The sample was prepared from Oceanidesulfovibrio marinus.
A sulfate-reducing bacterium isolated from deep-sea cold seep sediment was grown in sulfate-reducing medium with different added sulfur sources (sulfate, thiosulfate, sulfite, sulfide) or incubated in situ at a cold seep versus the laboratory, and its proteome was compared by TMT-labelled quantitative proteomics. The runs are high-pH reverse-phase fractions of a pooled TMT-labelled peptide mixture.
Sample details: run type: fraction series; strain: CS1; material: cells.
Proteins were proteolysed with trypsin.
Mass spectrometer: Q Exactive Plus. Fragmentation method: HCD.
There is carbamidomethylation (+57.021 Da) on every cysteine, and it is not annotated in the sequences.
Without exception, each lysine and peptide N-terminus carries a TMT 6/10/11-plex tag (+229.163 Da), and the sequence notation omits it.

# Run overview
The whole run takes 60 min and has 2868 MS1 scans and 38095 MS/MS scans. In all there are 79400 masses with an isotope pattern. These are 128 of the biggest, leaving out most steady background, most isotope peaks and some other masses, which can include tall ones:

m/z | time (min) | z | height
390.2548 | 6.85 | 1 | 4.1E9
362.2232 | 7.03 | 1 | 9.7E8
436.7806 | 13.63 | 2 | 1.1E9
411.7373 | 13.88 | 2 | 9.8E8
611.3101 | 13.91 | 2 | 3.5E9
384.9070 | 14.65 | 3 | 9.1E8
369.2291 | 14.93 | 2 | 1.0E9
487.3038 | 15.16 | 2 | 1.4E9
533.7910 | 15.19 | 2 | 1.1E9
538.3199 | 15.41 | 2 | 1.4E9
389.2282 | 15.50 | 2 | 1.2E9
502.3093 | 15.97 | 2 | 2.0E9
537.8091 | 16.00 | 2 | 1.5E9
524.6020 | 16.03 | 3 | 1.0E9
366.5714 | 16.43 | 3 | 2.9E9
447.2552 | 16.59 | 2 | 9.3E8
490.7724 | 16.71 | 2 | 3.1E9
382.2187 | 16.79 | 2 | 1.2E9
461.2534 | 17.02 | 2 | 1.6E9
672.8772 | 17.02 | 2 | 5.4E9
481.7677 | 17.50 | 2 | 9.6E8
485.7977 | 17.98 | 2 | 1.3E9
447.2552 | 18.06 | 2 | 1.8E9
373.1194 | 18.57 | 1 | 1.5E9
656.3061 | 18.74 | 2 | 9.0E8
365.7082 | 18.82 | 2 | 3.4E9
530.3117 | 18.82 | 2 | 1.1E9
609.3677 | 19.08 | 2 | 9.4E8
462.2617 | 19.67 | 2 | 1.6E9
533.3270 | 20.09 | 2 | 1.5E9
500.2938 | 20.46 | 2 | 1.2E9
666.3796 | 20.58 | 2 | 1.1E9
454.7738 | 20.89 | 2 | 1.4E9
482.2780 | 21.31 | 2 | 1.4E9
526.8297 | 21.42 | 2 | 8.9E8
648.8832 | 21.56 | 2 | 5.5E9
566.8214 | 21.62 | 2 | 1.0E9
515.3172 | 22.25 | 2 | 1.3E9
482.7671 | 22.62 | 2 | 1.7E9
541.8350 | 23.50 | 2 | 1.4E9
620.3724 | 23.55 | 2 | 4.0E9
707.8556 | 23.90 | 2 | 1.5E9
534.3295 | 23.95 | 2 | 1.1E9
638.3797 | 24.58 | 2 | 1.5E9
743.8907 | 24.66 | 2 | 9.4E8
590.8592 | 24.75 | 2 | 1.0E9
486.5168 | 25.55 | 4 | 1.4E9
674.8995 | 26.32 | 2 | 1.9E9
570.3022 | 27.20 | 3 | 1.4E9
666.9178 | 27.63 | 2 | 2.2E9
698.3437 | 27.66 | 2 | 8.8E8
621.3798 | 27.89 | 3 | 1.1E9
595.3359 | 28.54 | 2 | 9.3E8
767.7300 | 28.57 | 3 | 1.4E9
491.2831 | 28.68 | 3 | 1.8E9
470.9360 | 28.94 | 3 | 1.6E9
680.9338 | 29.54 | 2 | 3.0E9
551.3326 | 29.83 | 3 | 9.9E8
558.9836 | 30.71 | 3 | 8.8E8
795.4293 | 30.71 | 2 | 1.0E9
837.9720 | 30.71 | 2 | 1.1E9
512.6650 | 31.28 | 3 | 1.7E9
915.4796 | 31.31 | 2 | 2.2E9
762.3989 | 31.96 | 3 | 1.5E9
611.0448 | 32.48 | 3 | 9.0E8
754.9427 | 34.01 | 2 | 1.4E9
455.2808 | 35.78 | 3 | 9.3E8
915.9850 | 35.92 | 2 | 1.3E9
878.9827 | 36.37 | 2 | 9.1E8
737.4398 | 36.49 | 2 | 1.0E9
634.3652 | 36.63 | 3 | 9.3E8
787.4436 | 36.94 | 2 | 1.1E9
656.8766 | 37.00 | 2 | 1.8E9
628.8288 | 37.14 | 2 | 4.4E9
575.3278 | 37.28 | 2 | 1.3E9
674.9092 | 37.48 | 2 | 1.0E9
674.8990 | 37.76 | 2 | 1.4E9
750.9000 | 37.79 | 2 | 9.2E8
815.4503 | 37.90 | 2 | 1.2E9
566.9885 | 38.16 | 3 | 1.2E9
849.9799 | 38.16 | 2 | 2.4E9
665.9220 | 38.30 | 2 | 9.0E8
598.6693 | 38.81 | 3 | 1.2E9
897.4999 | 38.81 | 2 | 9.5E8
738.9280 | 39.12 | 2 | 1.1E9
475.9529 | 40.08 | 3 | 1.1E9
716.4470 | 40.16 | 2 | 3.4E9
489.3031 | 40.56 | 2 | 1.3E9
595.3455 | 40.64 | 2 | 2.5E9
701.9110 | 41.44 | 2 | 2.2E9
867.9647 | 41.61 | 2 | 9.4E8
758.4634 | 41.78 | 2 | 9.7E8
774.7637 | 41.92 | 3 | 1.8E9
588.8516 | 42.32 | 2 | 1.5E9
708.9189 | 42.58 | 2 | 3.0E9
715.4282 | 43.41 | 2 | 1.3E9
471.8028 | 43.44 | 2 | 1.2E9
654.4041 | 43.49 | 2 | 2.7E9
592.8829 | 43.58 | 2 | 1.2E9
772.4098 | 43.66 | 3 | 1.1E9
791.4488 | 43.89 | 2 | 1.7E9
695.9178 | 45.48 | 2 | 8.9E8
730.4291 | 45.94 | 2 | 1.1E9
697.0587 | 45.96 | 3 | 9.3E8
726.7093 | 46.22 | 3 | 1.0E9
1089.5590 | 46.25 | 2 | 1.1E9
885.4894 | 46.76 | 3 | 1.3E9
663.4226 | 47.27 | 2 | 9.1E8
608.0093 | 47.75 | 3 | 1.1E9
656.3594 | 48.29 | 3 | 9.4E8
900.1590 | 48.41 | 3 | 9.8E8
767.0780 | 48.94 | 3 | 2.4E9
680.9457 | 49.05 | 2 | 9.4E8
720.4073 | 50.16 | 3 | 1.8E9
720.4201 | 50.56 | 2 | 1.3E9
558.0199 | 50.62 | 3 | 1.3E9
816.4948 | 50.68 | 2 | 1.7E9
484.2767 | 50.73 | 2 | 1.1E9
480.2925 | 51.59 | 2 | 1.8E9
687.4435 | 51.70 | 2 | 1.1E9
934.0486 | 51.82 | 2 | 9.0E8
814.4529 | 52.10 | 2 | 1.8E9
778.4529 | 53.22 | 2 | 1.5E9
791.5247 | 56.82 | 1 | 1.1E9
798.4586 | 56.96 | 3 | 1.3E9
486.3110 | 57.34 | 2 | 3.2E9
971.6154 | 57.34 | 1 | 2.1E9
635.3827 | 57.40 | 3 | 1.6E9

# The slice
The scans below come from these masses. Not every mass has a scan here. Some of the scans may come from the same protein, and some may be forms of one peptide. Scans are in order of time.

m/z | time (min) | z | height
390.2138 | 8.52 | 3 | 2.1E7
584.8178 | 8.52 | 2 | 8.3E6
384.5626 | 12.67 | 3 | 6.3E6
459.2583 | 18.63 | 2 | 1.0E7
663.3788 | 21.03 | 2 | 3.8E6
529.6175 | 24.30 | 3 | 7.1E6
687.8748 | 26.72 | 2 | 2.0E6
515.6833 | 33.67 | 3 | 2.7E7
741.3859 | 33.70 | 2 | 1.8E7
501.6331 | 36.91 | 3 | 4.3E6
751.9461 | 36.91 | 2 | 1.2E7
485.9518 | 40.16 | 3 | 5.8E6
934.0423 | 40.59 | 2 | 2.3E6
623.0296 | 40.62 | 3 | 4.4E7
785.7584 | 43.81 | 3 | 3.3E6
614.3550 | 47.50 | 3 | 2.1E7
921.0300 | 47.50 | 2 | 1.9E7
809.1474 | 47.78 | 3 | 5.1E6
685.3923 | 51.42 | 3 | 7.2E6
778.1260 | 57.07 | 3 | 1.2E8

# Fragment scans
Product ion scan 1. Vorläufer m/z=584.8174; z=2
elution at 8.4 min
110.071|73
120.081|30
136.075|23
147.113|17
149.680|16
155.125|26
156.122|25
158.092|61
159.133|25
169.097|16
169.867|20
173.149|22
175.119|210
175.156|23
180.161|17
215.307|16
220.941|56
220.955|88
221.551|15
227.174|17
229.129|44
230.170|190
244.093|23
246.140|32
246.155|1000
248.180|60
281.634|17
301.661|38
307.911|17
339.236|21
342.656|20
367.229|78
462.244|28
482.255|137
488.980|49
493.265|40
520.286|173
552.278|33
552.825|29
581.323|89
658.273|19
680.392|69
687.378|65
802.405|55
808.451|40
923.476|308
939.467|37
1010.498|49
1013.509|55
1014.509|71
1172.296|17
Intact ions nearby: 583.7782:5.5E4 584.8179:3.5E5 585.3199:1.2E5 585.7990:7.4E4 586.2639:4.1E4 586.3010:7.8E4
Sequences that fit:
1. HDVVQDAR (confident)
Ions assigned: y(1) at 175.12, y(2) at 246.16, y(6) at 687.38, y(7) at 802.41, b(1) at 367.23, b(2) at 482.26, b(3) at 581.32, b(4) at 680.39, b(5) at 808.45, b(6) at 923.48, b(6) 2+ at 462.24, y(1)-NH3 at 158.09, y(2)-NH3 at 229.13, a(1) at 339.24, internal QD at 244.09, imm H at 110.07, tag ion at 230.17

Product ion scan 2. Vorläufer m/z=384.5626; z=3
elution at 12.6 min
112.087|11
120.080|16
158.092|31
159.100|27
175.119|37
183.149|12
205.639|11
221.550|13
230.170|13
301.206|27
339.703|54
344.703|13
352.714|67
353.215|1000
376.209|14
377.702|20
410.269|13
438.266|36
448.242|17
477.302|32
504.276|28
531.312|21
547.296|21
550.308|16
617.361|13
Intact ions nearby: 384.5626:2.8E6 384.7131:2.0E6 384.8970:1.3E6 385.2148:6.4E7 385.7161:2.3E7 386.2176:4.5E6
Sequences that fit:
1. AHPLTVER (probable)
Ions assigned: y(1) at 175.12, y(4) at 504.28, y(5) at 617.36, b(1) at 301.21, b(2) at 438.27, y(1)-NH3 at 158.09, a(2) at 410.27, imm R-NH3 at 112.09, tag ion at 230.17

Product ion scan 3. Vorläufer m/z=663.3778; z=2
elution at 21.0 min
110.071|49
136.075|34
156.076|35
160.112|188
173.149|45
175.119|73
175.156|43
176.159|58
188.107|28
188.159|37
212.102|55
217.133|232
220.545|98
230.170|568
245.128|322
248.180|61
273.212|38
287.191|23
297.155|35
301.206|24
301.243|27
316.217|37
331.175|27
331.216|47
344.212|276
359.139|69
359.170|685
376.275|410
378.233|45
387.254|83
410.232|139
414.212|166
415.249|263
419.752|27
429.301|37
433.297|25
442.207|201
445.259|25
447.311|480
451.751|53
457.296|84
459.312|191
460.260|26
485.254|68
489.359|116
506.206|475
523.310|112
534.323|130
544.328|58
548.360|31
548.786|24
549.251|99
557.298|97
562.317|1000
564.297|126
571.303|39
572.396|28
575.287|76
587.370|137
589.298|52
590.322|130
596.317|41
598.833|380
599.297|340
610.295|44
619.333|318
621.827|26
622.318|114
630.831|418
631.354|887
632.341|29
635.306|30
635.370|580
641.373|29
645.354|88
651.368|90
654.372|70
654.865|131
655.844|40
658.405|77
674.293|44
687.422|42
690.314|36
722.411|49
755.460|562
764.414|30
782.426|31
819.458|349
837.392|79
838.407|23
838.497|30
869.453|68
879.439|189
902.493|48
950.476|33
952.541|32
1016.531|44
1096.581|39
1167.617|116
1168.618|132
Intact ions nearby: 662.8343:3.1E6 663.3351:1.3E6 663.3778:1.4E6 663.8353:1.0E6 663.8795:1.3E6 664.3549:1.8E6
Sequences that fit:
1. NISGYN(+0.98)AK (likely)
Ions assigned: y(1) at 376.28, y(2) at 447.31, y(5) at 782.43, y(6) at 869.45, b(1) at 344.21, b(2) at 457.30, b(3) at 544.33, b(5) at 764.41, b(6) at 879.44, b(7) at 950.48, a(1) at 316.22, a(2) at 429.30, prec-H2O 2+ at 654.37, prec-NH3 2+ at 654.87, imm Y at 136.08, tag ion at 230.17

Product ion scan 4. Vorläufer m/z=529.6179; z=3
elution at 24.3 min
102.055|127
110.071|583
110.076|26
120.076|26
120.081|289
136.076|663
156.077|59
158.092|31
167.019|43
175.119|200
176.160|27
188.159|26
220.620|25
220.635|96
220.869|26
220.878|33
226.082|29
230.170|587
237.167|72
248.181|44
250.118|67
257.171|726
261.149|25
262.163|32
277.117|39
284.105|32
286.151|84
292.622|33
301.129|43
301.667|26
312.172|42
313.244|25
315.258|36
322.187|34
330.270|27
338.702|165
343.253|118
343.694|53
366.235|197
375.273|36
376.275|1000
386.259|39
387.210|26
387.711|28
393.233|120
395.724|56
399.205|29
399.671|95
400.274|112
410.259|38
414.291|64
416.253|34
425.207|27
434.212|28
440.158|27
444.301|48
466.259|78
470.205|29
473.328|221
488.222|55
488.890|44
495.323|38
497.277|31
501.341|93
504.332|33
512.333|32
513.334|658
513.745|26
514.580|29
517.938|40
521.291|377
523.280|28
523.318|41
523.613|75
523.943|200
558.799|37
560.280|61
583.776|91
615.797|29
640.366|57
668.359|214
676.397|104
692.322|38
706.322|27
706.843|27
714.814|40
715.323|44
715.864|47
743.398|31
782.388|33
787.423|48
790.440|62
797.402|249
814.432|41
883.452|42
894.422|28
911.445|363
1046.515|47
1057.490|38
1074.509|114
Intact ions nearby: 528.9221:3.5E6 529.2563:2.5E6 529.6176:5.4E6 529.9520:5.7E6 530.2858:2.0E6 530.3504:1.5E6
Sequences that fit:
1. YQFENYHK (confident)
Ions assigned: y(1) at 376.28, y(2) at 513.33, y(2) 2+ at 257.17, y(3) at 676.40, y(3) 2+ at 338.70, y(4) at 790.44, y(4) 2+ at 395.72, b(1) at 393.23, b(2) at 521.29, b(3) at 668.36, b(4) at 797.40, b(5) at 911.45, b(6) at 1074.51, y(2)-H2O at 495.32, y(4)-NH3 2+ at 387.21, b(5)-NH3 at 894.42, b(6)-NH3 at 1057.49, a(3) at 640.37, a(5) at 883.45, a(6) at 1046.52, prec-H2O 3+ at 523.61, prec-NH3 3+ at 523.94, internal FE at 277.12, internal YH at 301.13, imm E at 102.06, imm H at 110.07, imm F at 120.08, imm Y at 136.08, tag ion at 230.17

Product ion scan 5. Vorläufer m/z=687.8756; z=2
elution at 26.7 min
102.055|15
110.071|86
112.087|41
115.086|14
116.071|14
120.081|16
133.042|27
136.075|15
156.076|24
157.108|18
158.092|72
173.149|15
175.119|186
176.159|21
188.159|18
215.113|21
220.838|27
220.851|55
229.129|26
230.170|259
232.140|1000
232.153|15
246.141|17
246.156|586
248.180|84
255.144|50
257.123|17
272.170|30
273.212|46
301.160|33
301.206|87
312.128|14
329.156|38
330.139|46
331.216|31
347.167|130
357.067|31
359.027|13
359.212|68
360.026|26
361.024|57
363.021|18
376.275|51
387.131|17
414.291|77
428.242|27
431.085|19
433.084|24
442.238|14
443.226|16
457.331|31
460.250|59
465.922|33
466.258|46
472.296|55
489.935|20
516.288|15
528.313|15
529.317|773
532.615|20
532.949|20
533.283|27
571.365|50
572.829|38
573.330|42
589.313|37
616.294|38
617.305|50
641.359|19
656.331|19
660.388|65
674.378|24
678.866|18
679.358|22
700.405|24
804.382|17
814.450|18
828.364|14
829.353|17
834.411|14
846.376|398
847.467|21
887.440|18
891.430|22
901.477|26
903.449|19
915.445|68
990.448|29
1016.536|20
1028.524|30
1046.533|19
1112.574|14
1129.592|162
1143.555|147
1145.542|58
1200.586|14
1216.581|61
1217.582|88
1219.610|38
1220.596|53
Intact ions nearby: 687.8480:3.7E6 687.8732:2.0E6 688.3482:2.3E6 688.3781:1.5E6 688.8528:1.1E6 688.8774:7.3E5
Sequences that fit:
1. ELVENSLDAR (confident)
Ions assigned: y(1) at 175.12, y(2) at 246.16, y(7) at 804.38, y(8) at 903.45, y(9) at 1016.54, b(1) at 359.21, b(2) at 472.30, b(3) at 571.37, b(4) at 700.41, b(5) at 814.45, b(6) at 901.48, b(8) at 1129.59, y(1)-H2O at 157.11, y(1)-NH3 at 158.09, y(2)-NH3 at 229.13, y(8)-H2O 2+ at 443.23, b(8)-NH3 at 1112.57, a(1) at 331.22, prec-H2O 2+ at 678.87, prec-NH3 2+ at 679.36, imm E at 102.06, imm R-NH3 at 112.09, tag ion at 230.17

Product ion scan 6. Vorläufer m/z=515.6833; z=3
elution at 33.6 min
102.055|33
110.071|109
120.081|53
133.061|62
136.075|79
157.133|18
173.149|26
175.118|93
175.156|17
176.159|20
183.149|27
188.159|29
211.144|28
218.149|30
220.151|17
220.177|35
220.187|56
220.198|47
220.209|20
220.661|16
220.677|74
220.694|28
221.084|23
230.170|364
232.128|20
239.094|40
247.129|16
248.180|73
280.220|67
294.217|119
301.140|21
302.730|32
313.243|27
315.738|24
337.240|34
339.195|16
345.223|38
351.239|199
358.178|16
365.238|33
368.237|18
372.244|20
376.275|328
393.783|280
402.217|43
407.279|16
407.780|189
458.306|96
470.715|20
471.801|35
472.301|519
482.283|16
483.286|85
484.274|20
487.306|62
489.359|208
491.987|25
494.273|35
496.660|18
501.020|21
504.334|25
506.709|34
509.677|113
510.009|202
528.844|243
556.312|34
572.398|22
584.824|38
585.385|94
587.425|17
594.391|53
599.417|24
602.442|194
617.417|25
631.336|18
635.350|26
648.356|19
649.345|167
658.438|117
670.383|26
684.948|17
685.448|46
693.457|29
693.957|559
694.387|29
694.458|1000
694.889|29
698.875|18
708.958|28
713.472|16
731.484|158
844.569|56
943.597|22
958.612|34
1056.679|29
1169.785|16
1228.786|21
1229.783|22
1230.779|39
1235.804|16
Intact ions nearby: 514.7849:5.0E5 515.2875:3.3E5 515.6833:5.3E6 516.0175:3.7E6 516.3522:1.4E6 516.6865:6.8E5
Sequences that fit:
1. KNIELLK (confident)
Ions assigned: y(1) at 376.28, y(2) at 489.36, y(3) at 602.44, y(4) at 731.48, y(5) at 844.57, y(6) at 958.61, b(1) at 587.43, b(1) 2+ at 294.22, b(2) 2+ at 351.24, b(3) 2+ at 407.78, b(4) at 943.60, b(4) 2+ at 472.30, b(5) at 1056.68, b(5) 2+ at 528.84, b(6) 2+ at 585.39, y(4)-H2O at 713.47, prec-H2O 3+ at 509.68, prec-NH3 3+ at 510.01, imm E at 102.06, tag ion at 230.17

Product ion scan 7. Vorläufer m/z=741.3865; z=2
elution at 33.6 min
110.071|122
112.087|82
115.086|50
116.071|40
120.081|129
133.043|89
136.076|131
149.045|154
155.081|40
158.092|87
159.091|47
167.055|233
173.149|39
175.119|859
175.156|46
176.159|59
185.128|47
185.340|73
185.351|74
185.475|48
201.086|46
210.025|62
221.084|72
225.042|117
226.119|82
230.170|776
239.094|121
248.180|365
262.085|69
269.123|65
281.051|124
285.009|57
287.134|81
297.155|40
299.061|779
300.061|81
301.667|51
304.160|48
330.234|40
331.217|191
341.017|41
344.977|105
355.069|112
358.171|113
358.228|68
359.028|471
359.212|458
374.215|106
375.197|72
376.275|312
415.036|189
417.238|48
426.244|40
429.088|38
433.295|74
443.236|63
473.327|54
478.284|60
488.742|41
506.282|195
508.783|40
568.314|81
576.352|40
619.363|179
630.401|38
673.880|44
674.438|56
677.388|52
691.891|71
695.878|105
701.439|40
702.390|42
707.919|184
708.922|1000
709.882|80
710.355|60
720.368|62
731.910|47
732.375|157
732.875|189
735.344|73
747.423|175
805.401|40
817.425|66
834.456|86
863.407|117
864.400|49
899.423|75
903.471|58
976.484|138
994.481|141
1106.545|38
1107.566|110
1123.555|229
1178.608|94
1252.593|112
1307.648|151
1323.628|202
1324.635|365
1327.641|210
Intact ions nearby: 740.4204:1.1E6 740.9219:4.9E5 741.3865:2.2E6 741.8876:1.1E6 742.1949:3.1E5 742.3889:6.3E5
Sequences that fit:
1. EFLQSCLAER (confident)
Ions assigned: y(1) at 175.12, y(2) at 304.16, y(3) at 375.20, y(6) at 735.34, y(7) at 863.41, y(8) at 976.48, y(8) 2+ at 488.74, y(9) at 1123.56, b(1) at 359.21, b(2) at 506.28, b(3) at 619.36, b(4) at 747.42, b(5) at 834.46, b(6) at 994.48, b(7) at 1107.57, b(8) at 1178.61, b(9) at 1307.65, y(1)-NH3 at 158.09, y(2)-NH3 at 287.13, y(3)-NH3 at 358.17, b(5)-NH3 at 817.43, a(1) at 331.22, a(2) at 478.28, prec-H2O 2+ at 732.38, prec-NH3 2+ at 732.88, imm R-NH3 at 112.09, imm F at 120.08, imm C(cam) at 133.04, tag ion at 230.17

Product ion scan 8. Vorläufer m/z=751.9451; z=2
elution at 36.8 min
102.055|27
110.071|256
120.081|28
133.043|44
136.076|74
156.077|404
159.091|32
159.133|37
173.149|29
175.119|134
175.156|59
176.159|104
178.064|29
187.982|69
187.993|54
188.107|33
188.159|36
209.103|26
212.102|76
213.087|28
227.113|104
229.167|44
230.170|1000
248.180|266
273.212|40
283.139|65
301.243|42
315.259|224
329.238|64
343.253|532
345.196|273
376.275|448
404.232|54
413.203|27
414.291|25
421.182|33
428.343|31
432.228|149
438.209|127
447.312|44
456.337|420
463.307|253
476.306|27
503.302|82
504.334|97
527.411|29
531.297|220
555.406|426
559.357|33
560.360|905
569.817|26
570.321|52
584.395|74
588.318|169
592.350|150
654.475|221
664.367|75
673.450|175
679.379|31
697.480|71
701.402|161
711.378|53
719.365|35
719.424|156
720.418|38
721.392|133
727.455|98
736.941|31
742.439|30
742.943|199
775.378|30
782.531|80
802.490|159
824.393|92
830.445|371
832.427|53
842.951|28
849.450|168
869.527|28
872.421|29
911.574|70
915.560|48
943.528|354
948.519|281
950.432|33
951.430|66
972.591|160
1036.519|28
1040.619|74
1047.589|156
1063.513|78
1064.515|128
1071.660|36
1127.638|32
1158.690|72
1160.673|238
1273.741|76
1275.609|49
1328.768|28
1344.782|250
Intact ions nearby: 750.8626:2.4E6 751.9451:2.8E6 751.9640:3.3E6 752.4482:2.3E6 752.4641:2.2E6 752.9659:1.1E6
Sequences that fit:
1. DSVGIEIPSK (confident)
Ions assigned: y(1) at 376.28, y(2) at 463.31, y(3) at 560.36, y(4) at 673.45, y(5) at 802.49, y(7) at 972.59, y(8) at 1071.66, y(9) at 1158.69, b(1) at 345.20, b(2) at 432.23, b(3) at 531.30, b(4) at 588.32, b(5) at 701.40, b(6) at 830.45, b(7) at 943.53, a(2) at 404.23, a(3) at 503.30, prec-H2O 2+ at 742.94, imm E at 102.06, tag ion at 230.17

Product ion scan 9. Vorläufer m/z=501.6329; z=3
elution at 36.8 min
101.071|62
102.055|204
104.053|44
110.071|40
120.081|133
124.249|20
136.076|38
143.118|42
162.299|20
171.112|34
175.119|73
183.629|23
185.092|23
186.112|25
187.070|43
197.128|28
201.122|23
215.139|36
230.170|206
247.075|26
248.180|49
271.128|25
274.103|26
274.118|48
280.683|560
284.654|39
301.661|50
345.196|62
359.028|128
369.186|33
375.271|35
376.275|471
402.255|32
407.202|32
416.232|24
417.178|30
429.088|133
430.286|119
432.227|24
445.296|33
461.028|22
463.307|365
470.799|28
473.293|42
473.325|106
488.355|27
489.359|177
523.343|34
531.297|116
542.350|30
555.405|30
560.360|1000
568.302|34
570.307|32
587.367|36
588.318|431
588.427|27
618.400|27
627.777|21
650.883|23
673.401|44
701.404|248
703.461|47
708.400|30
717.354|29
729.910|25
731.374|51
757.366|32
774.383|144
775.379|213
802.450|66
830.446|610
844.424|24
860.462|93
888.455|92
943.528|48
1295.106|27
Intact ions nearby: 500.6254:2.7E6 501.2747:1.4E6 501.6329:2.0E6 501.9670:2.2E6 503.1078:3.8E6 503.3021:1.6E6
The same neutral mass as scan 8, in a different charge state and at about the same time. The peaks in common include that scan's b(3), b(4), b(5), b(6), b(7), y(1), y(2) and y(3).
Sequences that fit:
1. DSVGIEIPSK (confident)
Ions assigned: y(1) at 376.28, y(2) at 463.31, y(3) at 560.36, y(3) 2+ at 280.68, b(1) at 345.20, b(2) at 432.23, b(3) at 531.30, b(4) at 588.32, b(5) at 701.40, b(6) at 830.45, b(7) at 943.53, y(2)-H2O at 445.30, y(3)-H2O at 542.35, b(4)-H2O at 570.31, a(6) at 802.45, internal GI-CO at 143.12, internal GI at 171.11, internal PS at 185.09, imm E at 102.06, tag ion at 230.17

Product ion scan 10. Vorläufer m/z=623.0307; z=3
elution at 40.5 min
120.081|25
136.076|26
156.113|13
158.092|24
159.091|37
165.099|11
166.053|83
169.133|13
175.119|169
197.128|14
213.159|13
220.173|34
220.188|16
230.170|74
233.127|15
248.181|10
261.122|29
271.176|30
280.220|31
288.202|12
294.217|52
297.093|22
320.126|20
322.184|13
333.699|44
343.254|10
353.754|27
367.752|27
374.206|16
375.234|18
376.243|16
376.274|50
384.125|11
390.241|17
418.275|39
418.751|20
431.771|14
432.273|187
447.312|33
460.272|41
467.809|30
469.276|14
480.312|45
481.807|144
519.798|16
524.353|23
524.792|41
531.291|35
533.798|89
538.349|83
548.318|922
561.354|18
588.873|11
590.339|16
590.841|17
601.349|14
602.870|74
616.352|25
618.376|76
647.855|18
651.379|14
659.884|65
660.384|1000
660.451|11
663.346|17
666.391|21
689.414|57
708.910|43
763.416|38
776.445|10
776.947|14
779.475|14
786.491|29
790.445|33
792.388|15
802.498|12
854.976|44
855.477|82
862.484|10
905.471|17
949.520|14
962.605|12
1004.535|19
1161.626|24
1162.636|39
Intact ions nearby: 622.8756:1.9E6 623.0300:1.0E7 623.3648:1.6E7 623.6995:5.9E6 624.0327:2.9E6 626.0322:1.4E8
Sequences that fit:
1. KFEVIEDPYLR (confident)
Ions assigned: y(1) at 175.12, y(2) at 288.20, y(4) at 548.32, y(5) at 663.35, y(6) at 792.39, y(7) at 905.47, y(8) at 1004.54, b(1) 2+ at 294.22, b(2) 2+ at 367.75, b(3) 2+ at 432.27, b(4) at 962.61, b(4) 2+ at 481.81, b(5) 2+ at 538.35, b(6) 2+ at 602.87, b(7) 2+ at 660.38, b(8) 2+ at 708.91, b(9) 2+ at 790.45, y(1)-NH3 at 158.09, y(2)-NH3 at 271.18, y(4)-NH3 at 531.29, b(7)-H2O 2+ at 651.38, internal VI at 213.16, internal PY-CO at 233.13, internal PY at 261.12, internal PYL at 374.21, imm F at 120.08, imm Y at 136.08, tag ion at 230.17
Likely co-fragmented peptide: IHWLGTELAGNAK (3+), giving y(1) at 376.27, y(2) at 447.31, b(2) at 480.31, y(3) at 561.35, y(4) at 618.38, b(3) at 666.39, y(5) at 689.41, b(4) at 779.48, y(6) at 802.50

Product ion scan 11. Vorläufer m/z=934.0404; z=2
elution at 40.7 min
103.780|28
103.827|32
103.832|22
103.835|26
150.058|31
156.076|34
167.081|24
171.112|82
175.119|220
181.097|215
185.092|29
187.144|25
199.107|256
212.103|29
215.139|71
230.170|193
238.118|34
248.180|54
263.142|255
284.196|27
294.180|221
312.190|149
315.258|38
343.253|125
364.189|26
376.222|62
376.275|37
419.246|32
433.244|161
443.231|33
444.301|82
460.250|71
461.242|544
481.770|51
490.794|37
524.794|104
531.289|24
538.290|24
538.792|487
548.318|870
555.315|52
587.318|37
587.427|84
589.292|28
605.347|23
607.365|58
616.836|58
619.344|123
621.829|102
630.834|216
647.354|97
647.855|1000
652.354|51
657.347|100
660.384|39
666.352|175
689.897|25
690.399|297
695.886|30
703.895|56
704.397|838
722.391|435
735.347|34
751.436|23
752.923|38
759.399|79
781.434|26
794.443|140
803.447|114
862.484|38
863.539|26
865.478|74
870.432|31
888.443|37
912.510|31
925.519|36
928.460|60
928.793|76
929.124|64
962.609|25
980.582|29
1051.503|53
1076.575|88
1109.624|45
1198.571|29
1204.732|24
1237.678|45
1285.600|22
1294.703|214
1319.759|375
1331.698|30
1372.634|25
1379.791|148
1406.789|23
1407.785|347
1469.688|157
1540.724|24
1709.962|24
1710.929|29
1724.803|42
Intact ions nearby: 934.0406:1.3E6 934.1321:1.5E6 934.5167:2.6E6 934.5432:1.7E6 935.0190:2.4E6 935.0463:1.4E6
Same neutral mass as scan 10, in a different charge state and at about the same time. Recurring here: scan 10's b(4), b(7) 2+, y(1) and y(4).
Sequences that fit:
1. KFEVIEDPYLR (confident)
Ions assigned: y(1) at 175.12, y(4) at 548.32, b(1) at 587.43, b(3) at 863.54, b(4) at 962.61, b(6) at 1204.73, b(7) at 1319.76, b(7) 2+ at 660.38, y(4)-NH3 at 531.29, y(7)-NH3 at 888.44, b(9)-H2O 2+ at 781.43, prec-NH3 2+ at 925.52, tag ion at 230.17

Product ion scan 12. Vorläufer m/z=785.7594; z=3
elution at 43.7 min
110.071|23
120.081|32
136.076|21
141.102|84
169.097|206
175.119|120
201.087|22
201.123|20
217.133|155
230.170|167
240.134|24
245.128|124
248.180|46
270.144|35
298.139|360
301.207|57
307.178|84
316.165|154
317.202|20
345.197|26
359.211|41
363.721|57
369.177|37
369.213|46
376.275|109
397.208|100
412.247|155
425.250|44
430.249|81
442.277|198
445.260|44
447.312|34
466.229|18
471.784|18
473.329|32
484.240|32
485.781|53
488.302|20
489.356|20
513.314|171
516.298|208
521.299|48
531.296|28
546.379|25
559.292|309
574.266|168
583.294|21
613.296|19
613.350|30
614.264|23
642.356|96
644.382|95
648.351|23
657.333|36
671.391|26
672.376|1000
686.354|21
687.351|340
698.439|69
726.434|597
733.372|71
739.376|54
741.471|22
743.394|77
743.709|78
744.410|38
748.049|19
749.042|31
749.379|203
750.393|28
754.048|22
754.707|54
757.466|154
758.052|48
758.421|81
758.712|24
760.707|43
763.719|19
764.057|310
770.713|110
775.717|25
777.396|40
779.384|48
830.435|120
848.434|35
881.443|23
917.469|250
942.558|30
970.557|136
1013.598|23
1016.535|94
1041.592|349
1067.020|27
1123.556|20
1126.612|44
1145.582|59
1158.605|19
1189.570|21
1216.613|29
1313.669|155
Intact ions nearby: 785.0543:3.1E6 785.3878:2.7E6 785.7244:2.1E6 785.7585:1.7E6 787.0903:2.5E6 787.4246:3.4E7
Sequences that fit:
1. SQAPLPFAPAEVSSTEAPAVR picked at isotope +1 (confident)
Ions assigned: y(1) at 175.12, y(4) at 442.28, y(5) at 513.31, y(6) at 642.36, y(8) at 830.44, y(9) at 917.47, y(10) at 1016.54, y(11) at 1145.58, y(12) at 1216.61, y(13) at 1313.67, y(13) 2+ at 657.33, b(1) at 317.20, b(2) at 445.26, b(3) at 516.30, b(4) at 613.35, b(5) at 726.43, b(7) at 970.56, b(8) at 1041.59, y(4)-NH3 at 425.25, a(3) at 488.30, a(5) at 698.44, a(7) at 942.56, a(8) at 1013.60, internal APA at 240.13, internal PAE at 298.14, internal PFA at 316.17, internal APAE at 369.18, internal PAEV at 397.21, internal PAEVS at 484.24, internal PFAPAE at 613.30, imm F at 120.08, tag ion at 230.17

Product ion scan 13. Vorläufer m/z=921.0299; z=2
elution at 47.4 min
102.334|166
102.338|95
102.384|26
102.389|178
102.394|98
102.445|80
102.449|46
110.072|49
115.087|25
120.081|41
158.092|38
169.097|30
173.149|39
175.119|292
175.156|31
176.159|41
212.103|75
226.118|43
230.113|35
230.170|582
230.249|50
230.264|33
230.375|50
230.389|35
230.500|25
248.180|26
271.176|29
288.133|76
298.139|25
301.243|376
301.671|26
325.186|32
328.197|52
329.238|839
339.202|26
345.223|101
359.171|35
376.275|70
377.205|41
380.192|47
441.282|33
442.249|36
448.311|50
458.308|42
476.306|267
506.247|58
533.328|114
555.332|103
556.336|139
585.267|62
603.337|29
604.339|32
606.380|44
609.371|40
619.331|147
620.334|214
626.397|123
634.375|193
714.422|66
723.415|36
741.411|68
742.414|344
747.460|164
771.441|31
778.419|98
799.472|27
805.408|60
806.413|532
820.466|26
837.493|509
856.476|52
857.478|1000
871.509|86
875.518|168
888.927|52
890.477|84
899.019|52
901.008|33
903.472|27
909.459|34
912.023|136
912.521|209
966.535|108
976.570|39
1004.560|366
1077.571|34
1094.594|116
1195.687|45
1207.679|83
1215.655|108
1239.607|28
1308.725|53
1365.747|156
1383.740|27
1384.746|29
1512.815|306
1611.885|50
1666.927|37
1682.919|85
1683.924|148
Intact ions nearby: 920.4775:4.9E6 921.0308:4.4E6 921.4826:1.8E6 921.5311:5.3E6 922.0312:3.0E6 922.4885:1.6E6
Sequences that fit:
1. VFGTLQEPNPALGLR (confident)
Ions assigned: y(1) at 175.12, y(3) at 345.22, y(4) at 458.31, y(6) at 626.40, y(8) at 837.49, y(9) at 966.54, y(10) at 1094.59, y(11) at 1207.68, y(11) 2+ at 604.34, y(12) at 1308.73, y(13) at 1365.75, y(14) at 1512.82, b(1) at 329.24, b(2) at 476.31, b(3) at 533.33, b(4) at 634.38, b(5) at 747.46, b(6) at 875.52, b(7) at 1004.56, b(9) at 1215.66, b(11) at 1383.74, b(14) at 1666.93, y(1)-NH3 at 158.09, y(2)-NH3 at 271.18, y(3)-NH3 at 328.20, y(4)-NH3 at 441.28, y(6)-NH3 at 609.37, y(7)-NH3 at 723.42, y(8)-NH3 at 820.47, y(10)-NH3 at 1077.57, a(1) at 301.24, a(2) at 448.31, a(4) at 606.38, a(7) at 976.57, prec-H2O 2+ at 912.02, prec-NH3 2+ at 912.52, internal PA at 169.10, internal PN at 212.10, internal PALG at 339.20, internal PNPA at 380.19, imm F at 120.08, tag ion at 230.17, b(11) isotope at 1384.75

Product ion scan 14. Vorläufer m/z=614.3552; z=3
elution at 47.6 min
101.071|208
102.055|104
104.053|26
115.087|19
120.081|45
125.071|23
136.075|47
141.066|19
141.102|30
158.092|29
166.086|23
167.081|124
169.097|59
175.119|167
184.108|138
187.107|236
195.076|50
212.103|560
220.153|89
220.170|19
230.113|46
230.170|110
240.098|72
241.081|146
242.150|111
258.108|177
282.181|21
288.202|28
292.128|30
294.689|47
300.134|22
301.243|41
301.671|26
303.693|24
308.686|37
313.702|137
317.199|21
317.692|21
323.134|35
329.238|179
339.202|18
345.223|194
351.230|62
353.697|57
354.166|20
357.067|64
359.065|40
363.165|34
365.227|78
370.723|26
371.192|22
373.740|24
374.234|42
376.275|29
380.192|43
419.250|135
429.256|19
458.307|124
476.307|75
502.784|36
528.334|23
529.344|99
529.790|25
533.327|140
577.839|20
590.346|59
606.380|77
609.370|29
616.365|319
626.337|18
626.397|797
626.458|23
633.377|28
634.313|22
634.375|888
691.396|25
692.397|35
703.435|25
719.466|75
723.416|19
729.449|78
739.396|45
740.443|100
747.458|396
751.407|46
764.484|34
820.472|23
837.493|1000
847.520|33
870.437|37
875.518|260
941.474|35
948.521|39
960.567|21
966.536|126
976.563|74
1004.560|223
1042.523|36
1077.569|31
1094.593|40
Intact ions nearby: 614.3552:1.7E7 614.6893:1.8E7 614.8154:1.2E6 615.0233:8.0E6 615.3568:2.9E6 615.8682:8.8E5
Same neutral mass as scan 13, at another charge and at about the same time. The peaks in common include scan 13's b(7), y(1), y(3), y(4), y(6), y(8), y(9) and y(10).
Sequences that fit:
1. VFGTLQEPNPALGLR (confident)
Ions assigned: y(1) at 175.12, y(2) at 288.20, y(3) at 345.22, y(4) at 458.31, y(5) at 529.34, y(6) at 626.40, y(6) 2+ at 313.70, y(7) at 740.44, y(7) 2+ at 370.72, y(8) at 837.49, y(8) 2+ at 419.25, y(9) at 966.54, y(10) at 1094.59, b(1) at 329.24, b(2) at 476.31, b(3) at 533.33, b(4) at 634.38, b(5) at 747.46, b(6) at 875.52, b(7) at 1004.56, y(1)-NH3 at 158.09, y(6)-NH3 at 609.37, y(7)-NH3 at 723.42, y(8)-NH3 at 820.47, y(9)-H2O at 948.52, y(10)-NH3 at 1077.57, b(4)-H2O at 616.37, b(5)-H2O at 729.45, a(1) at 301.24, a(4) at 606.38, a(5) at 719.47, a(6) at 847.52, a(7) at 976.56, internal PA-CO at 141.10, internal PA at 169.10, internal PN-CO at 184.11, internal PN at 212.10, internal QE-CO at 230.11, internal QE-H2O at 240.10, internal LQ at 242.15, internal QE at 258.11, internal PAL at 282.18, internal PALG at 339.20, internal LQE at 371.19, internal PNPA at 380.19, imm Q at 101.07, imm E at 102.06, imm F at 120.08, tag ion at 230.17

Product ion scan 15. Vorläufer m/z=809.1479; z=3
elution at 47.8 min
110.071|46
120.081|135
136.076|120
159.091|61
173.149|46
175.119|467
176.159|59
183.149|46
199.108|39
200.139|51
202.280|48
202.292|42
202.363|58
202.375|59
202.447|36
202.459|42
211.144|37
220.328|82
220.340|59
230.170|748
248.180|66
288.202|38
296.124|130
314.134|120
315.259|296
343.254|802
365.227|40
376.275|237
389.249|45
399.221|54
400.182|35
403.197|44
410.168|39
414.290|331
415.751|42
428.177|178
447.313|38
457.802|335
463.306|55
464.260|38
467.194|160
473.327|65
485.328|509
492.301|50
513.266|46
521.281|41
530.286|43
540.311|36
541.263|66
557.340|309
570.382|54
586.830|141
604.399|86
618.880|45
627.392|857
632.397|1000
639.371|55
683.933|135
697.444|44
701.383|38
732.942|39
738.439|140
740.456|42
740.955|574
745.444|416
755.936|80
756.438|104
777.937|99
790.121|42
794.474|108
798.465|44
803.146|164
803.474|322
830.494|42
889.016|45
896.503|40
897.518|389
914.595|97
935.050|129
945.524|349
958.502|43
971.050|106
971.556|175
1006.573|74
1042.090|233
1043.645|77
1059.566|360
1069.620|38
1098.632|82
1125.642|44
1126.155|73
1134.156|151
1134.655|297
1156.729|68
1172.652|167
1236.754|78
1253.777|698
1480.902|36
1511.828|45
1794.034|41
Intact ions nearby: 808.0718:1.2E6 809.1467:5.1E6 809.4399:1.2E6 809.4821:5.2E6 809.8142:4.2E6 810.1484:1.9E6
Sequences that fit:
1. IAAFPTDNLPLEKPATIR (confident)
Ions assigned: y(1) at 175.12, y(2) at 288.20, y(3) at 389.25, y(5) at 557.34, y(6) at 914.60, y(6) 2+ at 457.80, y(7) at 1043.65, y(8) at 1156.73, y(9) at 1253.78, y(9) 2+ at 627.39, y(10) 2+ at 683.93, y(11) at 1480.90, y(11) 2+ at 740.96, y(12) 2+ at 798.47, y(14) at 1794.03, y(14) 2+ at 897.52, y(15) 2+ at 971.05, y(16) 2+ at 1006.57, y(17) 2+ at 1042.09, b(1) at 343.25, b(2) at 414.29, b(3) at 485.33, b(4) at 632.40, b(6) at 830.49, b(7) at 945.52, b(8) at 1059.57, b(9) at 1172.65, b(12) at 1511.83, b(13) 2+ at 935.05, b(16) 2+ at 1069.62, b(17) 2+ at 1126.16, y(5)-NH3 at 540.31, y(9)-NH3 at 1236.75, y(9)-NH3 2+ at 618.88, a(1) at 315.26, a(4) at 604.40, prec-H2O 3+ at 803.15, prec-NH3 3+ at 803.47, internal LP-CO at 183.15, internal PT at 199.11, internal LP at 211.14, internal PTD-H2O at 296.12, internal PTD at 314.13, internal PTDN at 428.18, internal PTDNL at 541.26, internal PLEK at 697.44, imm F at 120.08, tag ion at 230.17, y(15) 2+ isotope at 971.56

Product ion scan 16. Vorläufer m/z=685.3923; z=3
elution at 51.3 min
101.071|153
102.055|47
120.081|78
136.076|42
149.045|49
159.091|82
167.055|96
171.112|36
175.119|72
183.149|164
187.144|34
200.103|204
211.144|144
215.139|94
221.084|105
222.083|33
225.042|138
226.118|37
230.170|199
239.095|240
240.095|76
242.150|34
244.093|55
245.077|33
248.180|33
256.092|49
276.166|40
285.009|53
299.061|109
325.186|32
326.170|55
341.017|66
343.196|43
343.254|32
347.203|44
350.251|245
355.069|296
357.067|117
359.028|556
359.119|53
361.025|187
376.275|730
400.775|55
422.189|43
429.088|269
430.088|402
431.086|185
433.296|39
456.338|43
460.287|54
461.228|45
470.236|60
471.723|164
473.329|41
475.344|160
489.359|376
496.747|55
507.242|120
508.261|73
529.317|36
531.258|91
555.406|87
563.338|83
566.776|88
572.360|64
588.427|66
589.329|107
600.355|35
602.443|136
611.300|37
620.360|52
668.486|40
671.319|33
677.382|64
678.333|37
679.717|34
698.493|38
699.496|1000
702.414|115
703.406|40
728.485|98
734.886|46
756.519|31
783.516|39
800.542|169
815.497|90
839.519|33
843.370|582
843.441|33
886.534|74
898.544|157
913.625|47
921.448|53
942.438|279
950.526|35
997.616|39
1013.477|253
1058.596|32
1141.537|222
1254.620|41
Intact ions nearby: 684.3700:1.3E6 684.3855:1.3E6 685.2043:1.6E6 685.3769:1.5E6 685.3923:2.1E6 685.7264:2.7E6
Sequences that fit:
1. YDYGDVAQLTPLIK (confident)
Ions assigned: y(1) at 376.28, y(2) at 489.36, y(3) at 602.44, y(4) at 699.50, y(4) 2+ at 350.25, y(5) at 800.54, y(5) 2+ at 400.78, y(6) at 913.63, b(2) at 508.26, b(3) at 671.32, b(5) at 843.37, b(6) at 942.44, b(7) at 1013.48, b(8) at 1141.54, b(9) at 1254.62, y(5)-NH3 at 783.52, prec-NH3 3+ at 679.72, internal QLT-H2O at 325.19, internal QLT at 343.20, imm Q at 101.07, imm Y at 136.08, tag ion at 230.17

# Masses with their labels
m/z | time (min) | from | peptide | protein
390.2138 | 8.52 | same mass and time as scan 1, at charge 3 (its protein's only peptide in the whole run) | HDVVQDAR | cas6e (rests on one peptide)
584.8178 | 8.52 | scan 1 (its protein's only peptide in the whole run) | HDVVQDAR | cas6e (rests on one peptide)
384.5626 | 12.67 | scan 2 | AHPLTVER | Penicillin acylase family protein (A0ABX6NDS6)
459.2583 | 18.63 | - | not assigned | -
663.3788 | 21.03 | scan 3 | NISGYN(+0.98)AK (uncertain) | DNA translocase FtsK (A0ABX6NES4), if the peptide is right
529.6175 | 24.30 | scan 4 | YQFENYHK | ptsP
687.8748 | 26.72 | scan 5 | ELVENSLDAR | mutL
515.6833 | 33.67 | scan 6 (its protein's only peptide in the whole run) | KNIELLK | Uncharacterized protein (A0ABX6NKV3) (rests on one peptide)
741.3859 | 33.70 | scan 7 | EFLQSCLAER | mutL
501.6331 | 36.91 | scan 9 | DSVGIEIPSK | DNA translocase FtsK (A0ABX6NES4)
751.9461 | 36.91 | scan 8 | DSVGIEIPSK | DNA translocase FtsK (A0ABX6NES4)
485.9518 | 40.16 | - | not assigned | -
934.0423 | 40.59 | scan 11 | KFEVIEDPYLR | ptsP
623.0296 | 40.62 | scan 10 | KFEVIEDPYLR | ptsP
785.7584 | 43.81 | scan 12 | SQAPLPFAPAEVSSTEAPAVR picked at isotope +1 | mutL
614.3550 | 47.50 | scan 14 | VFGTLQEPNPALGLR | ptsP
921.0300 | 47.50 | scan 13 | VFGTLQEPNPALGLR | ptsP
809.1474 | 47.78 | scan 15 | IAAFPTDNLPLEKPATIR | Penicillin acylase family protein (A0ABX6NDS6)
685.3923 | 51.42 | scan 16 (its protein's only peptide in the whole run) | YDYGDVAQLTPLIK | trpB (rests on one peptide)
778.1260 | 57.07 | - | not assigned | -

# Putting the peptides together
- Scans 2 and 15: 2 peptides of Penicillin acylase family protein (E8L03_04975, A0ABX6NDS6). These scans cover residues 40-57 and 682-689 of its 763 residues.
- Scans 4, 10, 11, 13 and 14: 3 peptides of Phosphoenolpyruvate-protein phosphotransferase (ptsP, A0A6P1ZKA8). These scans cover residues 118-128, 250-257 and 350-364 of its 597 residues.
- Scans 5, 7 and 12: 3 peptides of DNA mismatch repair protein MutL (mutL, A0ABX6NL73). These scans cover residues 33-42, 420-440 and 555-564 of its 631 residues.